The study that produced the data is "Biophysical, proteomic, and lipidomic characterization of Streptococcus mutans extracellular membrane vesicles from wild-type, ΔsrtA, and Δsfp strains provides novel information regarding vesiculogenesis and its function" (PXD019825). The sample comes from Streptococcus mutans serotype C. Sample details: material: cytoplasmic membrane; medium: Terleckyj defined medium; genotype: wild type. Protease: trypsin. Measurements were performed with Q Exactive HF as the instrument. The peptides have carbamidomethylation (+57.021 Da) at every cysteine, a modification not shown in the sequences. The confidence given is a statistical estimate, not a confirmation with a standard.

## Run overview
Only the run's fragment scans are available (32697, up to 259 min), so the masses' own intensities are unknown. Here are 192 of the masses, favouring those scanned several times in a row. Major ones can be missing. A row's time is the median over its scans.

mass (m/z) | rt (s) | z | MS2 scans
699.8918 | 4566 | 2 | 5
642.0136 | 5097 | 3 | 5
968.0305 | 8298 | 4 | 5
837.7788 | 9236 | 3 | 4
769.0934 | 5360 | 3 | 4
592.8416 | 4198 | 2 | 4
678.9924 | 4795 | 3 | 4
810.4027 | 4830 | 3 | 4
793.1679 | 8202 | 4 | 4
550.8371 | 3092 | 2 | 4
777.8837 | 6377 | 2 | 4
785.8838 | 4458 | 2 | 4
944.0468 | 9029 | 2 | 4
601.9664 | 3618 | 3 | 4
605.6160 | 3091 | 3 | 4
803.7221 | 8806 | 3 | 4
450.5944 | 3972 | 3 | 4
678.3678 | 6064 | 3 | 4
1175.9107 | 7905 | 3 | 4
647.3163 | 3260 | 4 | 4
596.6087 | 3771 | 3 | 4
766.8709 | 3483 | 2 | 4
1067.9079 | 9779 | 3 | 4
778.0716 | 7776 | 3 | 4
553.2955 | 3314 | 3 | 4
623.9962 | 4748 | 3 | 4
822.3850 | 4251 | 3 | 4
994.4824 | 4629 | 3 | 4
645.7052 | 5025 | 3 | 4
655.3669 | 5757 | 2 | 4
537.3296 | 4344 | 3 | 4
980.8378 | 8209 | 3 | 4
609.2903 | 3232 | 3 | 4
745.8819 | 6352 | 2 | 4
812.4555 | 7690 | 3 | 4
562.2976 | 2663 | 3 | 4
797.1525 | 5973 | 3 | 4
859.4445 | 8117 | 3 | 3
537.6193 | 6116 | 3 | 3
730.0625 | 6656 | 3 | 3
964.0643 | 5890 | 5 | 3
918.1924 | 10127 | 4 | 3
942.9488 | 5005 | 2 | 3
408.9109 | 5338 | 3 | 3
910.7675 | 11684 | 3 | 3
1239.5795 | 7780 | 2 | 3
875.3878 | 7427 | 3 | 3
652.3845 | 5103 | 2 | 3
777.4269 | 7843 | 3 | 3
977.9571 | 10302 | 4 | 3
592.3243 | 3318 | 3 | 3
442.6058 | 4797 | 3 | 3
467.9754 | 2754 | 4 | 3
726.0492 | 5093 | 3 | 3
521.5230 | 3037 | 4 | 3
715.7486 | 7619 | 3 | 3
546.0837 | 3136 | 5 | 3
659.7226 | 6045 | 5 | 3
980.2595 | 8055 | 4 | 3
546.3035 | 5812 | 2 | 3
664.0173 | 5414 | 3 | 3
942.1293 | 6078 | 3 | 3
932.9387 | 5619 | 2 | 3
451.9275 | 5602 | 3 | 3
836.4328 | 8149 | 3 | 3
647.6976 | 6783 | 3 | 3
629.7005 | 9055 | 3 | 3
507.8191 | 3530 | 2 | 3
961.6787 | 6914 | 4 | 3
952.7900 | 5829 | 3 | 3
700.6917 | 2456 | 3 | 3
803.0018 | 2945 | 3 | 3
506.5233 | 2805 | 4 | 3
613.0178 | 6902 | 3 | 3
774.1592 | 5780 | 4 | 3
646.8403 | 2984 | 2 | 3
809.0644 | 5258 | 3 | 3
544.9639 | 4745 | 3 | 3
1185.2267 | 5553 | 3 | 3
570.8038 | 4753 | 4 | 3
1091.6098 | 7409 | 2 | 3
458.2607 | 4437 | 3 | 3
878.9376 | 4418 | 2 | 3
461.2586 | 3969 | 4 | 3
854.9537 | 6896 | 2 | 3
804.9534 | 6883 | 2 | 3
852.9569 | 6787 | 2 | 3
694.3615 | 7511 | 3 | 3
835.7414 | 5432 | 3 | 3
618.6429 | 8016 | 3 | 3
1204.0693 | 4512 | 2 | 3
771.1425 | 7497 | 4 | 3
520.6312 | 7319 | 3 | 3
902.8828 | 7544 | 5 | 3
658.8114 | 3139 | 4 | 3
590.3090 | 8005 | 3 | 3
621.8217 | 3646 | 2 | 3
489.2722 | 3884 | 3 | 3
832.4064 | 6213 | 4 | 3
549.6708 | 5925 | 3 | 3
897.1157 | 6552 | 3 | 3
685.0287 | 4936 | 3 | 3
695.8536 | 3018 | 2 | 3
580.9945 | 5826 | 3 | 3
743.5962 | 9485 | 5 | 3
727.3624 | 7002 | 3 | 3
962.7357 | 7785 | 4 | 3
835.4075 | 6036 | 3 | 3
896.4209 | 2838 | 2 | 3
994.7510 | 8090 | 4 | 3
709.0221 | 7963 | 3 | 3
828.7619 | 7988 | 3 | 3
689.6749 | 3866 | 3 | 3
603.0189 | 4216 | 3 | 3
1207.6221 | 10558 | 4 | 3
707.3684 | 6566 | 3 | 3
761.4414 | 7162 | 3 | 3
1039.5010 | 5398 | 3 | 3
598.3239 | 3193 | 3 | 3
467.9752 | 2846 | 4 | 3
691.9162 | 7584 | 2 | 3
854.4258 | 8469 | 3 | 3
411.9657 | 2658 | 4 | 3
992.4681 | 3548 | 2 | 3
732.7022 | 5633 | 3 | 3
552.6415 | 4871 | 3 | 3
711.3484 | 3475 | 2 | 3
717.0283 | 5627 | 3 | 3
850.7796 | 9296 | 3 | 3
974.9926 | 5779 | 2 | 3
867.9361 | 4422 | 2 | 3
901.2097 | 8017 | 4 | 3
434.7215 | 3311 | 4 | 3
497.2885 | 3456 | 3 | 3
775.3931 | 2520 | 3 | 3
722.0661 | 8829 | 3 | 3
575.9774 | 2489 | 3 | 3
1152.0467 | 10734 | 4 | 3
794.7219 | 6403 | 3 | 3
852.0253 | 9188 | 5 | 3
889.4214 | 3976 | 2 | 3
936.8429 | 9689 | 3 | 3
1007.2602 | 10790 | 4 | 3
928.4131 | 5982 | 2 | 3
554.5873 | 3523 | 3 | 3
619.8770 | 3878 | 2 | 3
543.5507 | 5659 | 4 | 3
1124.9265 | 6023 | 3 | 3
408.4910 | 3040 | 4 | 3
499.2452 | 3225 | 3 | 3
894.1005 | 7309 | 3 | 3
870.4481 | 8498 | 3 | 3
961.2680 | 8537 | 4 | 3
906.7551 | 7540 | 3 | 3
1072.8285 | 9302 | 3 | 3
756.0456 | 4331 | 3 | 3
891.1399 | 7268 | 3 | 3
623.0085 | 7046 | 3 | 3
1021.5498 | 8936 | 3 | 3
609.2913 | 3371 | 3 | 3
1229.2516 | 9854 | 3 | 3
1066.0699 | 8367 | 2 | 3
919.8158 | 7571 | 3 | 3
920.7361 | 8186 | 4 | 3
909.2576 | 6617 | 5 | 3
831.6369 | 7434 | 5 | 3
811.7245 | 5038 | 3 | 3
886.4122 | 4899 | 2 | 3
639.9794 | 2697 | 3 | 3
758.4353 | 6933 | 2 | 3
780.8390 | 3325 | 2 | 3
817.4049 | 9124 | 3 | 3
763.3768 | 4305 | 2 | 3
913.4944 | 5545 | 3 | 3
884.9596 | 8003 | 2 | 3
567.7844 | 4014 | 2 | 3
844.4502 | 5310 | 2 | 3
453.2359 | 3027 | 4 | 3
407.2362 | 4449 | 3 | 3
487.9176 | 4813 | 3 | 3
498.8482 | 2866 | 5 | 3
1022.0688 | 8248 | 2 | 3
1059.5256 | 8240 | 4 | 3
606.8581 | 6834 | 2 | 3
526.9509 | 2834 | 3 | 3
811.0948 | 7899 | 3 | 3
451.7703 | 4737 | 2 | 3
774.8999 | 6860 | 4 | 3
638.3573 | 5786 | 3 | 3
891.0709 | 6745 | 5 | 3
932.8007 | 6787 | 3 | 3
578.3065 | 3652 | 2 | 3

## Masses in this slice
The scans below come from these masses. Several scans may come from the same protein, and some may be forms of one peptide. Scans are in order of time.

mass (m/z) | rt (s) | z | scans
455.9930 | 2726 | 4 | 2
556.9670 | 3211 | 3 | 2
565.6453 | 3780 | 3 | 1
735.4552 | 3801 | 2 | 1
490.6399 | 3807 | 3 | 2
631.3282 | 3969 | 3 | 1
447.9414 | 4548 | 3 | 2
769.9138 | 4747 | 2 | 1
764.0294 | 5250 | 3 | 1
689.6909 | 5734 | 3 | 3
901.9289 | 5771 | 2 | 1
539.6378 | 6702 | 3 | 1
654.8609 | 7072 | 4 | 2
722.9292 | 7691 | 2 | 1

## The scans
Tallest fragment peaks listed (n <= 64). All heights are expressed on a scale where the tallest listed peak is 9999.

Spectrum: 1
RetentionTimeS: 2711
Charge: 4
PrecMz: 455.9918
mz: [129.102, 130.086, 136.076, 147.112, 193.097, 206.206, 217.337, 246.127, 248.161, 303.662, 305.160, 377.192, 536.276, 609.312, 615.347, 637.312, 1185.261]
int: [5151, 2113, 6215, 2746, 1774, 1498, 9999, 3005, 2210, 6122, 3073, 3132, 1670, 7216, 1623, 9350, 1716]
Best hit: GYRPYICLNHSIVTK
Posterior probability: 90%
Peak assignments: y1 = 147.112; y2 = 248.161; y9++ = 536.276; b3 = 377.192; b5 = 637.312; y1-H2O = 129.102; y1-NH3 = 130.086; a2 = 193.097; a5 = 609.312; Y immonium = 136.076

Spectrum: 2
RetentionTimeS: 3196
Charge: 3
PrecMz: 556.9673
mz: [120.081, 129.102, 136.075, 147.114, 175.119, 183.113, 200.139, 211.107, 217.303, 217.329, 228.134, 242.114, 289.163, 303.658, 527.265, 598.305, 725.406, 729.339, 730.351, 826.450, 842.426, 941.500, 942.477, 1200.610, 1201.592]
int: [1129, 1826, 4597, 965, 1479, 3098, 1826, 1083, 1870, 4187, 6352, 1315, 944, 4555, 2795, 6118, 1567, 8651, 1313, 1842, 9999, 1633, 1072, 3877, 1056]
Best hit: INLQGTTVLMATHNR
Posterior probability: 99%
Peak assignments: y1 = 175.119; y2 = 289.163; y4 = 527.265; y5 = 598.305; y6 = 729.339; y7 = 842.426; y8 = 941.500; y11 = 1200.610; b2 = 228.134; b2-NH3 = 211.107; a2 = 200.139

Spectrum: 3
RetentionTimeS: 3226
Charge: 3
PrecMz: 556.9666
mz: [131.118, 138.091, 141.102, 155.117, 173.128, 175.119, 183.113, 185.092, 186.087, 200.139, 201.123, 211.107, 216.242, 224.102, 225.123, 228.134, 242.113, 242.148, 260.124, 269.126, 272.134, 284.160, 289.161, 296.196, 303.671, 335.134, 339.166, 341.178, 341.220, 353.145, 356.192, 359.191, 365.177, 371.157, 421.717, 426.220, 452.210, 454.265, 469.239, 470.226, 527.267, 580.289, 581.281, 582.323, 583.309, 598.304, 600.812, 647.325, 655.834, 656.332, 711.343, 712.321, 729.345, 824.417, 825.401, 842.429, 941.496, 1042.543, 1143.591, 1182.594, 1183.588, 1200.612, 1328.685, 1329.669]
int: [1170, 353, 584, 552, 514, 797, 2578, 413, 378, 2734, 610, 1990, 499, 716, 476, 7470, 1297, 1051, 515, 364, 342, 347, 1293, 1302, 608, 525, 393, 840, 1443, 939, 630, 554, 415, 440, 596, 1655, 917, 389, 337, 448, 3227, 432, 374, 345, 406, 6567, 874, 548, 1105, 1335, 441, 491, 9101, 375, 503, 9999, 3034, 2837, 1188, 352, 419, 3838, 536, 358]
The same precursor as scan 2. Recurring here: that scan's y1, y2, y4, y5, y6, y7, y8 and y11.
Best hit: INLQGTTVLMATHNR
Posterior probability: 99%
Peak assignments: y1 = 175.119; y2 = 289.161; y3 = 426.220; y4 = 527.267; y5 = 598.304; y6 = 729.345; y6++ = 365.177; y7 = 842.429; y7++ = 421.717; y8 = 941.496; y9 = 1042.543; y10 = 1143.591; y11 = 1200.612; y11++ = 600.812; b2 = 228.134; b3 = 341.220; y2-NH3 = 272.134; y5-H2O = 580.289; y5-NH3 = 581.281; y6-NH3 = 712.321; y7-H2O = 824.417; y7-NH3 = 825.401; y11-H2O = 1182.594; y11-NH3 = 1183.588; y12-H2O++ = 655.834; y12-NH3++ = 656.332; b2-NH3 = 211.107; a2 = 200.139; internal-TV-CO = 173.128; internal-TV-H2O = 183.113; internal-QG = 186.087; internal-TV = 201.123; internal-GTT-H2O = 242.113; internal-LQ = 242.148; internal-GTT = 260.124; internal-NLQ = 356.192; internal-GTTV = 359.191

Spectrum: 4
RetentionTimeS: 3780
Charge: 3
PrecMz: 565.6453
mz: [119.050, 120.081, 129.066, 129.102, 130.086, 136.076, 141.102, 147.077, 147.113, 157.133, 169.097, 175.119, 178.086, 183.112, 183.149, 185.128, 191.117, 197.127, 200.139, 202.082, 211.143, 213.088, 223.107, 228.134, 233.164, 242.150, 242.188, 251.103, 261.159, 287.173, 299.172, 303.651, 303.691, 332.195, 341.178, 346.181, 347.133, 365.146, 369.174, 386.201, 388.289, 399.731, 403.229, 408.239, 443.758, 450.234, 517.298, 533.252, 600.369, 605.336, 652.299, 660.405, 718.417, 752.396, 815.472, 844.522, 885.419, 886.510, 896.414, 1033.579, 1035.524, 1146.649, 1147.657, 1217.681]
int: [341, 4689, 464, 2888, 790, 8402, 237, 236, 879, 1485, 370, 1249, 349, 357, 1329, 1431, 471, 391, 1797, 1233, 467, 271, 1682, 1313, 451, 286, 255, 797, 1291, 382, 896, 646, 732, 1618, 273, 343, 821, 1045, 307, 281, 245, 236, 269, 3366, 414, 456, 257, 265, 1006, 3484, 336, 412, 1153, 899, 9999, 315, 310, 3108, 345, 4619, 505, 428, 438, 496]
Best hit: YSNIAIFAPISNTKR
Posterior probability: 99%
Peak assignments: y1 = 175.119; y5 = 605.336; y6 = 718.417; y7 = 815.472; y7++ = 408.239; y8 = 886.510; y8++ = 443.758; y9 = 1033.579; y9++ = 517.298; b2 = 251.103; b3 = 365.146; y7-NH3++ = 399.731; b3-H2O = 347.133; b14-NH3++ = 752.396; a2 = 223.107; internal-AP-CO = 141.102; internal-IA-CO = 157.133; internal-AP = 169.097; internal-PI-CO = 183.149; internal-IA = 185.128; internal-NI-CO = 200.139; internal-SN = 202.082; internal-PI = 211.143; internal-NI = 228.134; internal-IF-CO = 233.164; internal-IF = 261.159; internal-NIA = 299.172; internal-AIF = 332.195; internal-SNIA = 386.201; F immonium = 120.081; Y immonium = 136.076

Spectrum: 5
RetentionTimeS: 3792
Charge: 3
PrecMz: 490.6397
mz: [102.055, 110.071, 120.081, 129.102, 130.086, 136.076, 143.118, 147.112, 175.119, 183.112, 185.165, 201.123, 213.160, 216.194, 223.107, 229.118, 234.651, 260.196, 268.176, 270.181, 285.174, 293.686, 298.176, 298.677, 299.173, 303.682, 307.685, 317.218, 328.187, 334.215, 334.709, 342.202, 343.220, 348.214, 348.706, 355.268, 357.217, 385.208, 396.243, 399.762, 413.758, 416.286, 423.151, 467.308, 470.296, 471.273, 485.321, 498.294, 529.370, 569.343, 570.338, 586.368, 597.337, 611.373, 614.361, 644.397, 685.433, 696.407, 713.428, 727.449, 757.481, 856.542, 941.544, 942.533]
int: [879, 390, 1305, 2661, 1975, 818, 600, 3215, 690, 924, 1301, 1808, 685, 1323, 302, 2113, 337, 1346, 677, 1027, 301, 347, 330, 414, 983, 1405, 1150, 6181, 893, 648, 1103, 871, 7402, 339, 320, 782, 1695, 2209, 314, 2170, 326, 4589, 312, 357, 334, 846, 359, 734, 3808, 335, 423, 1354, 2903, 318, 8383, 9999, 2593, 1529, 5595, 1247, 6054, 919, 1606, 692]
Best hit: KRVTEVLDLVGLK
Posterior probability: 99%
Peak assignments: y1 = 147.112; y2 = 260.196; y3 = 317.218; y4 = 416.286; y5 = 529.370; y6 = 644.397; y7 = 757.481; y8 = 856.542; b4 = 485.321; b5 = 614.361; b5++ = 307.685; b6 = 713.428; b6++ = 357.217; b7++ = 413.758; b8 = 941.544; b8++ = 471.273; y1-H2O = 129.102; y1-NH3 = 130.086; b2-NH3 = 268.176; b4-H2O = 467.308; b4-NH3++ = 234.651; b5-NH3 = 597.337; b5-H2O++ = 298.677; b5-NH3++ = 299.173; b6-NH3 = 696.407; b6-H2O++ = 348.214; b6-NH3++ = 348.706; a5 = 586.368; a6 = 685.433; internal-VT-H2O = 183.112; internal-VL-CO = 185.165; internal-VT = 201.123; internal-VL = 213.160; internal-EV = 229.118; internal-LVG = 270.181; internal-VLD = 328.187; internal-EVL = 342.202; internal-DLVG = 385.208; E immonium = 102.055

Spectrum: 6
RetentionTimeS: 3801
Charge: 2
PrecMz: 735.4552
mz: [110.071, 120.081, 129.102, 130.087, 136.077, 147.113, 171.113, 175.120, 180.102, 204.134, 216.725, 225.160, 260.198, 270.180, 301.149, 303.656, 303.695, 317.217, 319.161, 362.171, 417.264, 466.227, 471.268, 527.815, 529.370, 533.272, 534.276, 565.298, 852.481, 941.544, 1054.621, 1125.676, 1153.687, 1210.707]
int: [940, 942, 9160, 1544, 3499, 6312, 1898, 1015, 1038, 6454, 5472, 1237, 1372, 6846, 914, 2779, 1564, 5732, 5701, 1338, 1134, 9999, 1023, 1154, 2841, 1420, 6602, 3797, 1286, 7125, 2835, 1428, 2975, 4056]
Same neutral mass as scan 5, in a different charge state and at about the same time. Shared peaks include that scan's b8, b8++, y1, y2, y3 and y5.
Best hit: KRVTEVLDLVGLK
Posterior probability: 90%
Peak assignments: y1 = 147.113; y2 = 260.198; y3 = 317.217; y5 = 529.370; b8 = 941.544; b8++ = 471.268; b9 = 1054.621; b9++ = 527.815; b10 = 1153.687; b11 = 1210.707; y1-H2O = 129.102; y1-NH3 = 130.087; internal-LVG = 270.180

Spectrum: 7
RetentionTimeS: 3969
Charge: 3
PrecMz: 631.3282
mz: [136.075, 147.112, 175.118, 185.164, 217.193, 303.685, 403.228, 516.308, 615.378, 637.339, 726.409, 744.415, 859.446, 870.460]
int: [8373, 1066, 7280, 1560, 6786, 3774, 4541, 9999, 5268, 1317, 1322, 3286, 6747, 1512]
Best hit: KQQLLDSGYDEVIIDR
Posterior probability: 99%
Peak assignments: y1 = 175.118; y3 = 403.228; y4 = 516.308; y5 = 615.378; y6 = 744.415; y7 = 859.446; b6 = 726.409; b8 = 870.460; Y immonium = 136.075

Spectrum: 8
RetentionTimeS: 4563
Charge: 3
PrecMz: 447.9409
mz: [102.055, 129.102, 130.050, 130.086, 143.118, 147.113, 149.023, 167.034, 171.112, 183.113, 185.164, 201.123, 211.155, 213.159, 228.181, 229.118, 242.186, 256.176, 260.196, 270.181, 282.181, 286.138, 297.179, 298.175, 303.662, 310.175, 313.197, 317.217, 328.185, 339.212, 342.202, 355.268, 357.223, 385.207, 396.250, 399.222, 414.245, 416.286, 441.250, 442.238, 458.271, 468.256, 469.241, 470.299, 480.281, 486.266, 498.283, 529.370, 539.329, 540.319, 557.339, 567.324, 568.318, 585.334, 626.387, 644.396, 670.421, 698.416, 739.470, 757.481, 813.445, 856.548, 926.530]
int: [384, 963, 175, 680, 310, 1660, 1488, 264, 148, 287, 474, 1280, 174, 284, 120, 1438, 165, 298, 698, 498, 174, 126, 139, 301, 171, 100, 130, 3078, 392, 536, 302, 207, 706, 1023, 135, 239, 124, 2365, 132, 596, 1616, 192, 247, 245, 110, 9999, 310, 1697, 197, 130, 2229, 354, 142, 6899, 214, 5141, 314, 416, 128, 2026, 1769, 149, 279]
Relative to scan 6, this peptide measures about 128.09 Da lighter. Recurring here: that scan's y1, y2, y3 and y5. Shifted by that mass: that scan's b8 to 813.445 (b7 here), b9 to 926.530 (b8 here).
Best hit: RVTEVLDLVGLK
Posterior probability: 99%
Peak assignments: y1 = 147.113; y2 = 260.196; y3 = 317.217; y4 = 416.286; y5 = 529.370; y6 = 644.396; y7 = 757.481; y8 = 856.548; b2 = 256.176; b3 = 357.223; b4 = 486.266; b5 = 585.334; b6 = 698.416; b7 = 813.445; b8 = 926.530; y1-H2O = 129.102; y1-NH3 = 130.086; y2-H2O = 242.186; y6-H2O = 626.387; y7-H2O = 739.470; b3-H2O = 339.212; b4-H2O = 468.256; b4-NH3 = 469.241; b5-H2O = 567.324; a2 = 228.181; a4 = 458.271; a5 = 557.339; a6 = 670.421; internal-GL-CO = 143.118; internal-GL = 171.112; internal-VT-H2O = 183.113; internal-VL-CO = 185.164; internal-VT = 201.123; internal-VL = 213.159; internal-EV = 229.118; internal-LVG = 270.181; internal-VLD = 328.185; internal-EVL = 342.202; internal-DLVG = 385.207; E immonium = 102.055

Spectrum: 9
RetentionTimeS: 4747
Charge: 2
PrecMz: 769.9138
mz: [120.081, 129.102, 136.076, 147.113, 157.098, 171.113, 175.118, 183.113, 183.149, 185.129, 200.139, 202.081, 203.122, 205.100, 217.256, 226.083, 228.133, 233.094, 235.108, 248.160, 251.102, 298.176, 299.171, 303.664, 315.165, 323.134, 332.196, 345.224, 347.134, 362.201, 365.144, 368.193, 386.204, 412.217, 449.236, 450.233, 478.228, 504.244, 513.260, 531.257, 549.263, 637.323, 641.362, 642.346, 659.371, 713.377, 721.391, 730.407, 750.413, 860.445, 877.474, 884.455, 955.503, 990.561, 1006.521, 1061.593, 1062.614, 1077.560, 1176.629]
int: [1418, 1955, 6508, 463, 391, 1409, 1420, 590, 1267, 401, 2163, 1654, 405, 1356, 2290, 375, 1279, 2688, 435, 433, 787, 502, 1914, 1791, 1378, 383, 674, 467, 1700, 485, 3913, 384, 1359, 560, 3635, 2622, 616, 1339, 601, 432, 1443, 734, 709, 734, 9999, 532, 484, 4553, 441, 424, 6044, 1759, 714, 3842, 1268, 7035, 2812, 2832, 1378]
Relative to scan 4, the neutral mass is about 156.10 Da lighter. The peaks in common include scan 4's b2 and b3. Moved by the same mass: scan 4's y5 to 449.236 (y4 here), y7 to 659.371 (y6 here), y8 to 730.407 (y7 here), y9 to 877.474 (y8 here).
Best hit: YSNIAIFAPISNTK
Posterior probability: 99%
Peak assignments: y1 = 147.113; y2 = 248.160; y3 = 362.201; y4 = 449.236; y6 = 659.371; y7 = 730.407; y8 = 877.474; y9 = 990.561; y10 = 1061.593; b2 = 251.102; b3 = 365.144; b4 = 478.228; b5 = 549.263; y1-H2O = 129.102; y6-H2O = 641.362; y6-NH3 = 642.346; y7-NH3 = 713.377; y8-NH3 = 860.445; b2-H2O = 233.094; b3-H2O = 347.134; b5-H2O = 531.257; a4 = 450.233; internal-IA = 185.129; internal-NI-CO = 200.139; internal-SN = 202.081; internal-NI = 228.133; internal-PIS = 298.176; internal-NIA = 299.171; internal-SNI = 315.165; internal-AIF = 332.196; internal-SNIA = 386.204; internal-PISN = 412.217; F immonium = 120.081; Y immonium = 136.076
Likely also present: TMMVAQQLYEGIR/2 at m/z 770.39, with y1 = 175.118; y3 = 345.224; y5 = 637.323; y6 = 750.413; y9 = 1077.560; y10 = 1176.629

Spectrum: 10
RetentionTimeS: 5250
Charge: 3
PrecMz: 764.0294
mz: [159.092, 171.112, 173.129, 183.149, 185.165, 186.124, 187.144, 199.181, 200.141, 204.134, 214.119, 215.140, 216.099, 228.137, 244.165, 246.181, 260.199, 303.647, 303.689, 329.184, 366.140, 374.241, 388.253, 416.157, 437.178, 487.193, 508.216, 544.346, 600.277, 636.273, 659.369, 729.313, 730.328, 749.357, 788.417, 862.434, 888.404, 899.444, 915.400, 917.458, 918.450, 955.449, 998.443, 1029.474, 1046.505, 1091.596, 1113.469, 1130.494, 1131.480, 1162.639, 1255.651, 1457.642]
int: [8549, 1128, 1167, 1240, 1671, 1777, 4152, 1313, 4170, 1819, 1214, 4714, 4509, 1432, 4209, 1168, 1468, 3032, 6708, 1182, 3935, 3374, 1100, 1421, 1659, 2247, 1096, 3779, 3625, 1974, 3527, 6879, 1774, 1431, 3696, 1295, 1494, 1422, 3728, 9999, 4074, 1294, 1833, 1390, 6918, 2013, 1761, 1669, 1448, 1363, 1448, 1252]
Best hit: unidentified

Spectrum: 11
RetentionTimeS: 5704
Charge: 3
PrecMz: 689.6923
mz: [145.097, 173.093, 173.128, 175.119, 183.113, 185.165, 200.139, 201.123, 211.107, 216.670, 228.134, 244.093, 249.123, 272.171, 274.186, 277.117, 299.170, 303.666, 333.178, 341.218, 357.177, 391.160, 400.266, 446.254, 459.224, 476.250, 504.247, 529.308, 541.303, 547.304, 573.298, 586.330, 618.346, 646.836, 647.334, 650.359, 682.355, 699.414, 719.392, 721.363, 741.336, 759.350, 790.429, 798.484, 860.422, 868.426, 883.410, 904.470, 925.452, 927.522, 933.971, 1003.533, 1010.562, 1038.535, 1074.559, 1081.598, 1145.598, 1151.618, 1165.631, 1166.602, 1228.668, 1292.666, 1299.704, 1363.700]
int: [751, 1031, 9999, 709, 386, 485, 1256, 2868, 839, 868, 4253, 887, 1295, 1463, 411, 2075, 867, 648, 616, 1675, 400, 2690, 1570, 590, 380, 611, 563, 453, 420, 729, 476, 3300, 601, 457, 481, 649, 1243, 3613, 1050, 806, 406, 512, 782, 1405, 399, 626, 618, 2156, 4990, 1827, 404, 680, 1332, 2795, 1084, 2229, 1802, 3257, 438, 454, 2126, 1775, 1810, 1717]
Best hit: TVFENIAFAM[Oxidation]EVIGEKPR
Posterior probability: 99%
Peak assignments: y1 = 175.119; y2 = 272.171; y3 = 400.266; y4 = 529.308; y5 = 586.330; y6 = 699.414; y7 = 798.484; y8 = 927.522; y9 = 1074.559; y10 = 1145.598; y10++ = 573.298; y11 = 1292.666; y11++ = 646.836; y12 = 1363.700; y12++ = 682.355; y16++ = 933.971; b2 = 201.123; y9-CH4SO = 1010.562; y10-CH4SO = 1081.598; y10-CH4SO++ = 541.303; y11-CH4SO = 1228.668; y12-CH4SO = 1299.704; y12-CH4SO++ = 650.359; y16-NH3++ = 925.452; b2-H2O = 183.113; b4-H2O = 459.224; a2 = 173.128; internal-NI-CO = 200.139; internal-NI = 228.134; internal-EN = 244.093; internal-FE-CO = 249.123; internal-FE = 277.117; internal-NIA = 299.170; internal-ENI = 357.177; internal-FEN = 391.160; internal-FENI = 504.247; y11++ isotope = 647.334

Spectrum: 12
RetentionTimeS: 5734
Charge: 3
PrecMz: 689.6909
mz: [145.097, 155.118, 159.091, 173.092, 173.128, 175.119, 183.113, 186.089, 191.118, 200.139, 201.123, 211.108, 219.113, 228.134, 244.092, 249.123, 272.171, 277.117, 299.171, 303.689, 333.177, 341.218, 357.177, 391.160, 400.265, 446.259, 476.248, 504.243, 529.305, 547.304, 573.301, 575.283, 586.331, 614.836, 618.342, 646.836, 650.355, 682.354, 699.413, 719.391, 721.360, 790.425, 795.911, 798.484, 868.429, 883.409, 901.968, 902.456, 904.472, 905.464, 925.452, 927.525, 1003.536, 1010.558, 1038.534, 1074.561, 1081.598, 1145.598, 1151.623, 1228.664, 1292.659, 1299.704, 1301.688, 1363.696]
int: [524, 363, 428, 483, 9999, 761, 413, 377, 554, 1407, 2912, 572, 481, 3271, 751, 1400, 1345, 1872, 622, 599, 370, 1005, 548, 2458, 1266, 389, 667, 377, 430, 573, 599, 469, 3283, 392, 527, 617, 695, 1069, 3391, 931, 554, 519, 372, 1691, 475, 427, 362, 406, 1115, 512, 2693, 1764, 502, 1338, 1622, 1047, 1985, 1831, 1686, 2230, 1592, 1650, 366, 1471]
The same precursor as scan 11. The peaks in common include that scan's y8, y9, y10, y10++, y11, y11++, y12 and y12++.
Best hit: TVFENIAFAM[Oxidation]EVIGEKPR
Posterior probability: 99%
Peak assignments: y1 = 175.119; y2 = 272.171; y3 = 400.265; y4 = 529.305; y5 = 586.331; y6 = 699.413; y7 = 798.484; y8 = 927.525; y9 = 1074.561; y10 = 1145.598; y10++ = 573.301; y11 = 1292.659; y11++ = 646.836; y12 = 1363.696; y12++ = 682.354; y14++ = 795.911; b2 = 201.123; y9-CH4SO = 1010.558; y10-CH4SO = 1081.598; y11-CH4SO = 1228.664; y11-CH4SO++ = 614.836; y12-CH4SO = 1299.704; y12-CH4SO++ = 650.355; y16-NH3++ = 925.452; b2-H2O = 183.113; a2 = 173.128; internal-AF-CO = 191.118; internal-NI-CO = 200.139; internal-AF = 219.113; internal-NI = 228.134; internal-EN = 244.092; internal-FE-CO = 249.123; internal-FE = 277.117; internal-NIA = 299.171; internal-ENI = 357.177; internal-FEN = 391.160; internal-FENI = 504.243

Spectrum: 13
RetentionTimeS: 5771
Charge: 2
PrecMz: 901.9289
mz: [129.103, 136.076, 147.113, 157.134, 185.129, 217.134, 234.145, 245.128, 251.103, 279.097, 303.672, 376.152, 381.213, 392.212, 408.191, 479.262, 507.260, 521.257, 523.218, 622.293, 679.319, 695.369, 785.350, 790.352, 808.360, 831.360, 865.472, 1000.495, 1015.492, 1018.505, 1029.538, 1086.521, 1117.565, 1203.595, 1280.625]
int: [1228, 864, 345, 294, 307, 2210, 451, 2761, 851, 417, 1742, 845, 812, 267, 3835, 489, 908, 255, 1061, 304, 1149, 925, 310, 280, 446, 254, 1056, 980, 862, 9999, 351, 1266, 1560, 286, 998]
Best hit: DYPFYVPLEGTESTGK
Posterior probability: 99%
Peak assignments: y1 = 147.113; y4 = 392.212; y5 = 521.257; y6 = 622.293; y7 = 679.319; y8 = 808.360; y10 = 1018.505; y11 = 1117.565; y12 = 1280.625; b2 = 279.097; b3 = 376.152; b4 = 523.218; b6 = 785.350; y1-H2O = 129.103; y8-H2O = 790.352; y10-H2O = 1000.495; a2 = 251.103; internal-PF-CO = 217.134; internal-PF = 245.128; internal-YPF = 408.191; internal-PFYV = 507.260; Y immonium = 136.076

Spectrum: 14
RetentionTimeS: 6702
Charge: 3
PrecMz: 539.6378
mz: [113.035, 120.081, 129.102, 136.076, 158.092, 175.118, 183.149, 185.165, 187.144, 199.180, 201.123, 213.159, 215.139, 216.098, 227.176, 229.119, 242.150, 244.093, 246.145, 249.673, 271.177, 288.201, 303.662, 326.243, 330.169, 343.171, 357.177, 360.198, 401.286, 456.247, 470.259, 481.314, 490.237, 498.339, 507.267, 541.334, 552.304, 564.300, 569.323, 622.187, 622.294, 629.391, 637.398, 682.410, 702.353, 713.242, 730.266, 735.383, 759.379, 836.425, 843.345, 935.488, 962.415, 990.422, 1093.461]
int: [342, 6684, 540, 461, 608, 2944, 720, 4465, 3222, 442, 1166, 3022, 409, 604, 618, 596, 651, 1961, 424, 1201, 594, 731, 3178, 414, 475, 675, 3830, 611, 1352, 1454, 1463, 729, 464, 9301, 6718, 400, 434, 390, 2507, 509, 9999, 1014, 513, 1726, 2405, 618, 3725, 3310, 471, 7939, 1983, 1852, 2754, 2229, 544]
Best hit: VLLDQLVTIDFNAR
Posterior probability: 99%
Peak assignments: y1 = 175.118; y3 = 360.198; y4 = 507.267; y5 = 622.294; y6 = 735.383; y7 = 836.425; y8 = 935.488; b2 = 213.159; b3 = 326.243; b5 = 569.323; b6 = 682.410; y1-NH3 = 158.092; y3-NH3 = 343.171; y4-NH3 = 490.237; b5-NH3 = 552.304; a2 = 185.165; a5 = 541.334; internal-TI-CO = 187.144; internal-LL-CO = 199.180; internal-VT = 201.123; internal-TI = 215.139; internal-DQ-CO = 216.098; internal-LL = 227.176; internal-LD = 229.119; internal-QL = 242.150; internal-DQ = 244.093; internal-LDQ = 357.177; internal-DQLV = 456.247; internal-LLDQ = 470.259; F immonium = 120.081

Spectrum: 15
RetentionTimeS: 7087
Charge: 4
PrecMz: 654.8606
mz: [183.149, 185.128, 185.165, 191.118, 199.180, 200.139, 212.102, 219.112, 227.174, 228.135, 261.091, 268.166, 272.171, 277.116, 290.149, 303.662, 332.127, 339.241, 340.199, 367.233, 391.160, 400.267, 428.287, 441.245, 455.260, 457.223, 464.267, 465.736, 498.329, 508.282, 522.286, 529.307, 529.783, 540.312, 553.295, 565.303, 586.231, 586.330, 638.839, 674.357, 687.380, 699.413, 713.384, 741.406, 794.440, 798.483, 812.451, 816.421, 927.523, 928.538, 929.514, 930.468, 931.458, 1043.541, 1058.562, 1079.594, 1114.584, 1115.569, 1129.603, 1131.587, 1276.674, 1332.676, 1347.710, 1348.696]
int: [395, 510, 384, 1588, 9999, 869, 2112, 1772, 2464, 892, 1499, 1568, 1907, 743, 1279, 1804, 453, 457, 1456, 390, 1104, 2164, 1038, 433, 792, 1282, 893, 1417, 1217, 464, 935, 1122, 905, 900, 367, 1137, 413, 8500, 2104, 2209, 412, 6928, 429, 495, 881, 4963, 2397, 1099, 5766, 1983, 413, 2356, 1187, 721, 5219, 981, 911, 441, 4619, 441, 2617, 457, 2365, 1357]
Against scan 11, the neutral mass is about 549.36 Da heavier. Shared peaks include that scan's y2, y3, y4, y5, y6, y7 and y8.
Best hit: LLPNKTVFENIAFAMEVIGEKPR
Posterior probability: 99%
Peak assignments: y2 = 272.171; y3 = 400.267; y4 = 529.307; y5 = 586.330; y6 = 699.413; y7 = 798.483; y8 = 927.523; y8++ = 464.267; y9 = 1058.562; y9++ = 529.783; y10 = 1129.603; y10++ = 565.303; y11 = 1276.674; y11++ = 638.839; y12 = 1347.710; y12++ = 674.357; b2 = 227.174; y8-H2O++ = 455.260; a2 = 199.180; internal-IA = 185.128; internal-AF-CO = 191.118; internal-NI-CO = 200.139; internal-PN = 212.102; internal-AF = 219.112; internal-NI = 228.135; internal-ME = 261.091; internal-FE = 277.116; internal-AFA = 290.149; internal-AME = 332.127; internal-PNK = 340.199; internal-FEN = 391.160; internal-PNKT = 441.245; internal-PNKTV = 540.312; internal-PNKTVF = 687.380

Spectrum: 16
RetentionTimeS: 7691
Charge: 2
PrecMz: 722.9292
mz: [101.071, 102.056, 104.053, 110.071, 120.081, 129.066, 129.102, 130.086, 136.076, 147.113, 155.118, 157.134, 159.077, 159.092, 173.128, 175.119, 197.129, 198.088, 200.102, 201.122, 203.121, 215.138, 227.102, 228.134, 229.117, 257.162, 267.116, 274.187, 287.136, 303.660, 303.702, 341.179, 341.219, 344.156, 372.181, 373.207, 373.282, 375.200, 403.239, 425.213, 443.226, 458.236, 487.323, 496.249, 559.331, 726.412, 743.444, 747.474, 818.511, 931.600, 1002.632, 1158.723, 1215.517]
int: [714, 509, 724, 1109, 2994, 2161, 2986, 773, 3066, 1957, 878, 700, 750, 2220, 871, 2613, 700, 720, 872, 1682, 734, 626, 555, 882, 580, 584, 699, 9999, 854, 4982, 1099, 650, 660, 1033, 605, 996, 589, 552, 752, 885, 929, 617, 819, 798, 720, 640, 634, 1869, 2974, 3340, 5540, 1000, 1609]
Best hit: AGASGVALAFLNLLK
Posterior probability: 99%
Peak assignments: y1 = 147.113; y3 = 373.282; y4 = 487.323; y6 = 747.474; y7 = 818.511; y8 = 931.600; y9 = 1002.632; y11 = 1158.723; b2 = 129.066; b3 = 200.102; b4 = 287.136; b5 = 344.156; b6 = 443.226; y1-H2O = 129.102; y1-NH3 = 130.086; b6-H2O = 425.213; b7-H2O = 496.249; a2 = 101.071; internal-GVA = 228.134; internal-LNL = 341.219; internal-FLN = 375.200; F immonium = 120.081

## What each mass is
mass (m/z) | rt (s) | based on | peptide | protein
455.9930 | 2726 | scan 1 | GYRPYICLNHSIVTK | Type II toxin-antitoxin system PemK/MazF family toxin (A0AAX1K277)
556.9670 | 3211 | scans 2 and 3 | INLQGTTVLMATHNR | ftsE
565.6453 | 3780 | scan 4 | YSNIAIFAPISNTKR | Type II toxin-antitoxin system PemK/MazF family toxin (A0AAX1K277)
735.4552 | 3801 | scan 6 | KRVTEVLDLVGLK | ftsE
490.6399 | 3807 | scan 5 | KRVTEVLDLVGLK | ftsE
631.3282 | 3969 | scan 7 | KQQLLDSGYDEVIIDR | Zinc-binding dehydrogenase (A0AAX1K3X7)
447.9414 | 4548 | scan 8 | RVTEVLDLVGLK | ftsE
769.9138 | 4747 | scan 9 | YSNIAIFAPISNTK | Type II toxin-antitoxin system PemK/MazF family toxin (A0AAX1K277)
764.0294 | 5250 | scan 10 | unknown | -
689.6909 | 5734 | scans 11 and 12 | TVFENIAFAM[Oxidation]EVIGEKPR | ftsE
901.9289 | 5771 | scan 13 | DYPFYVPLEGTESTGK | Type II toxin-antitoxin system PemK/MazF family toxin (A0AAX1K277)
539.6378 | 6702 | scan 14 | VLLDQLVTIDFNAR | Type II toxin-antitoxin system PemK/MazF family toxin (A0AAX1K277)
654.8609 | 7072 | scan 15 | LLPNKTVFENIAFAMEVIGEKPR | ftsE
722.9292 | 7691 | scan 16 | AGASGVALAFLNLLK | Zinc-binding dehydrogenase (A0AAX1K3X7)

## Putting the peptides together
- Scans 1, 4, 9, 13 and 14: 5 peptides of Type II toxin-antitoxin system PemK/MazF family toxin (IGS65_008495, A0AAX1K277). These scans cover residues 24-83 of its 110 residues.
- Scans 2, 3, 5, 6, 8, 11, 12 and 15: 5 peptides of Cell division ATP-binding protein FtsE (ftsE, A0AAX1K3Y1). These scans cover residues 92-114, 118-130 and 185-199 of its 230 residues.
- Scans 7 and 16: 2 peptides of Zinc-binding dehydrogenase (IGS65_002760, A0AAX1K3X7). These scans cover residues 150-164 and 182-197 of its 320 residues.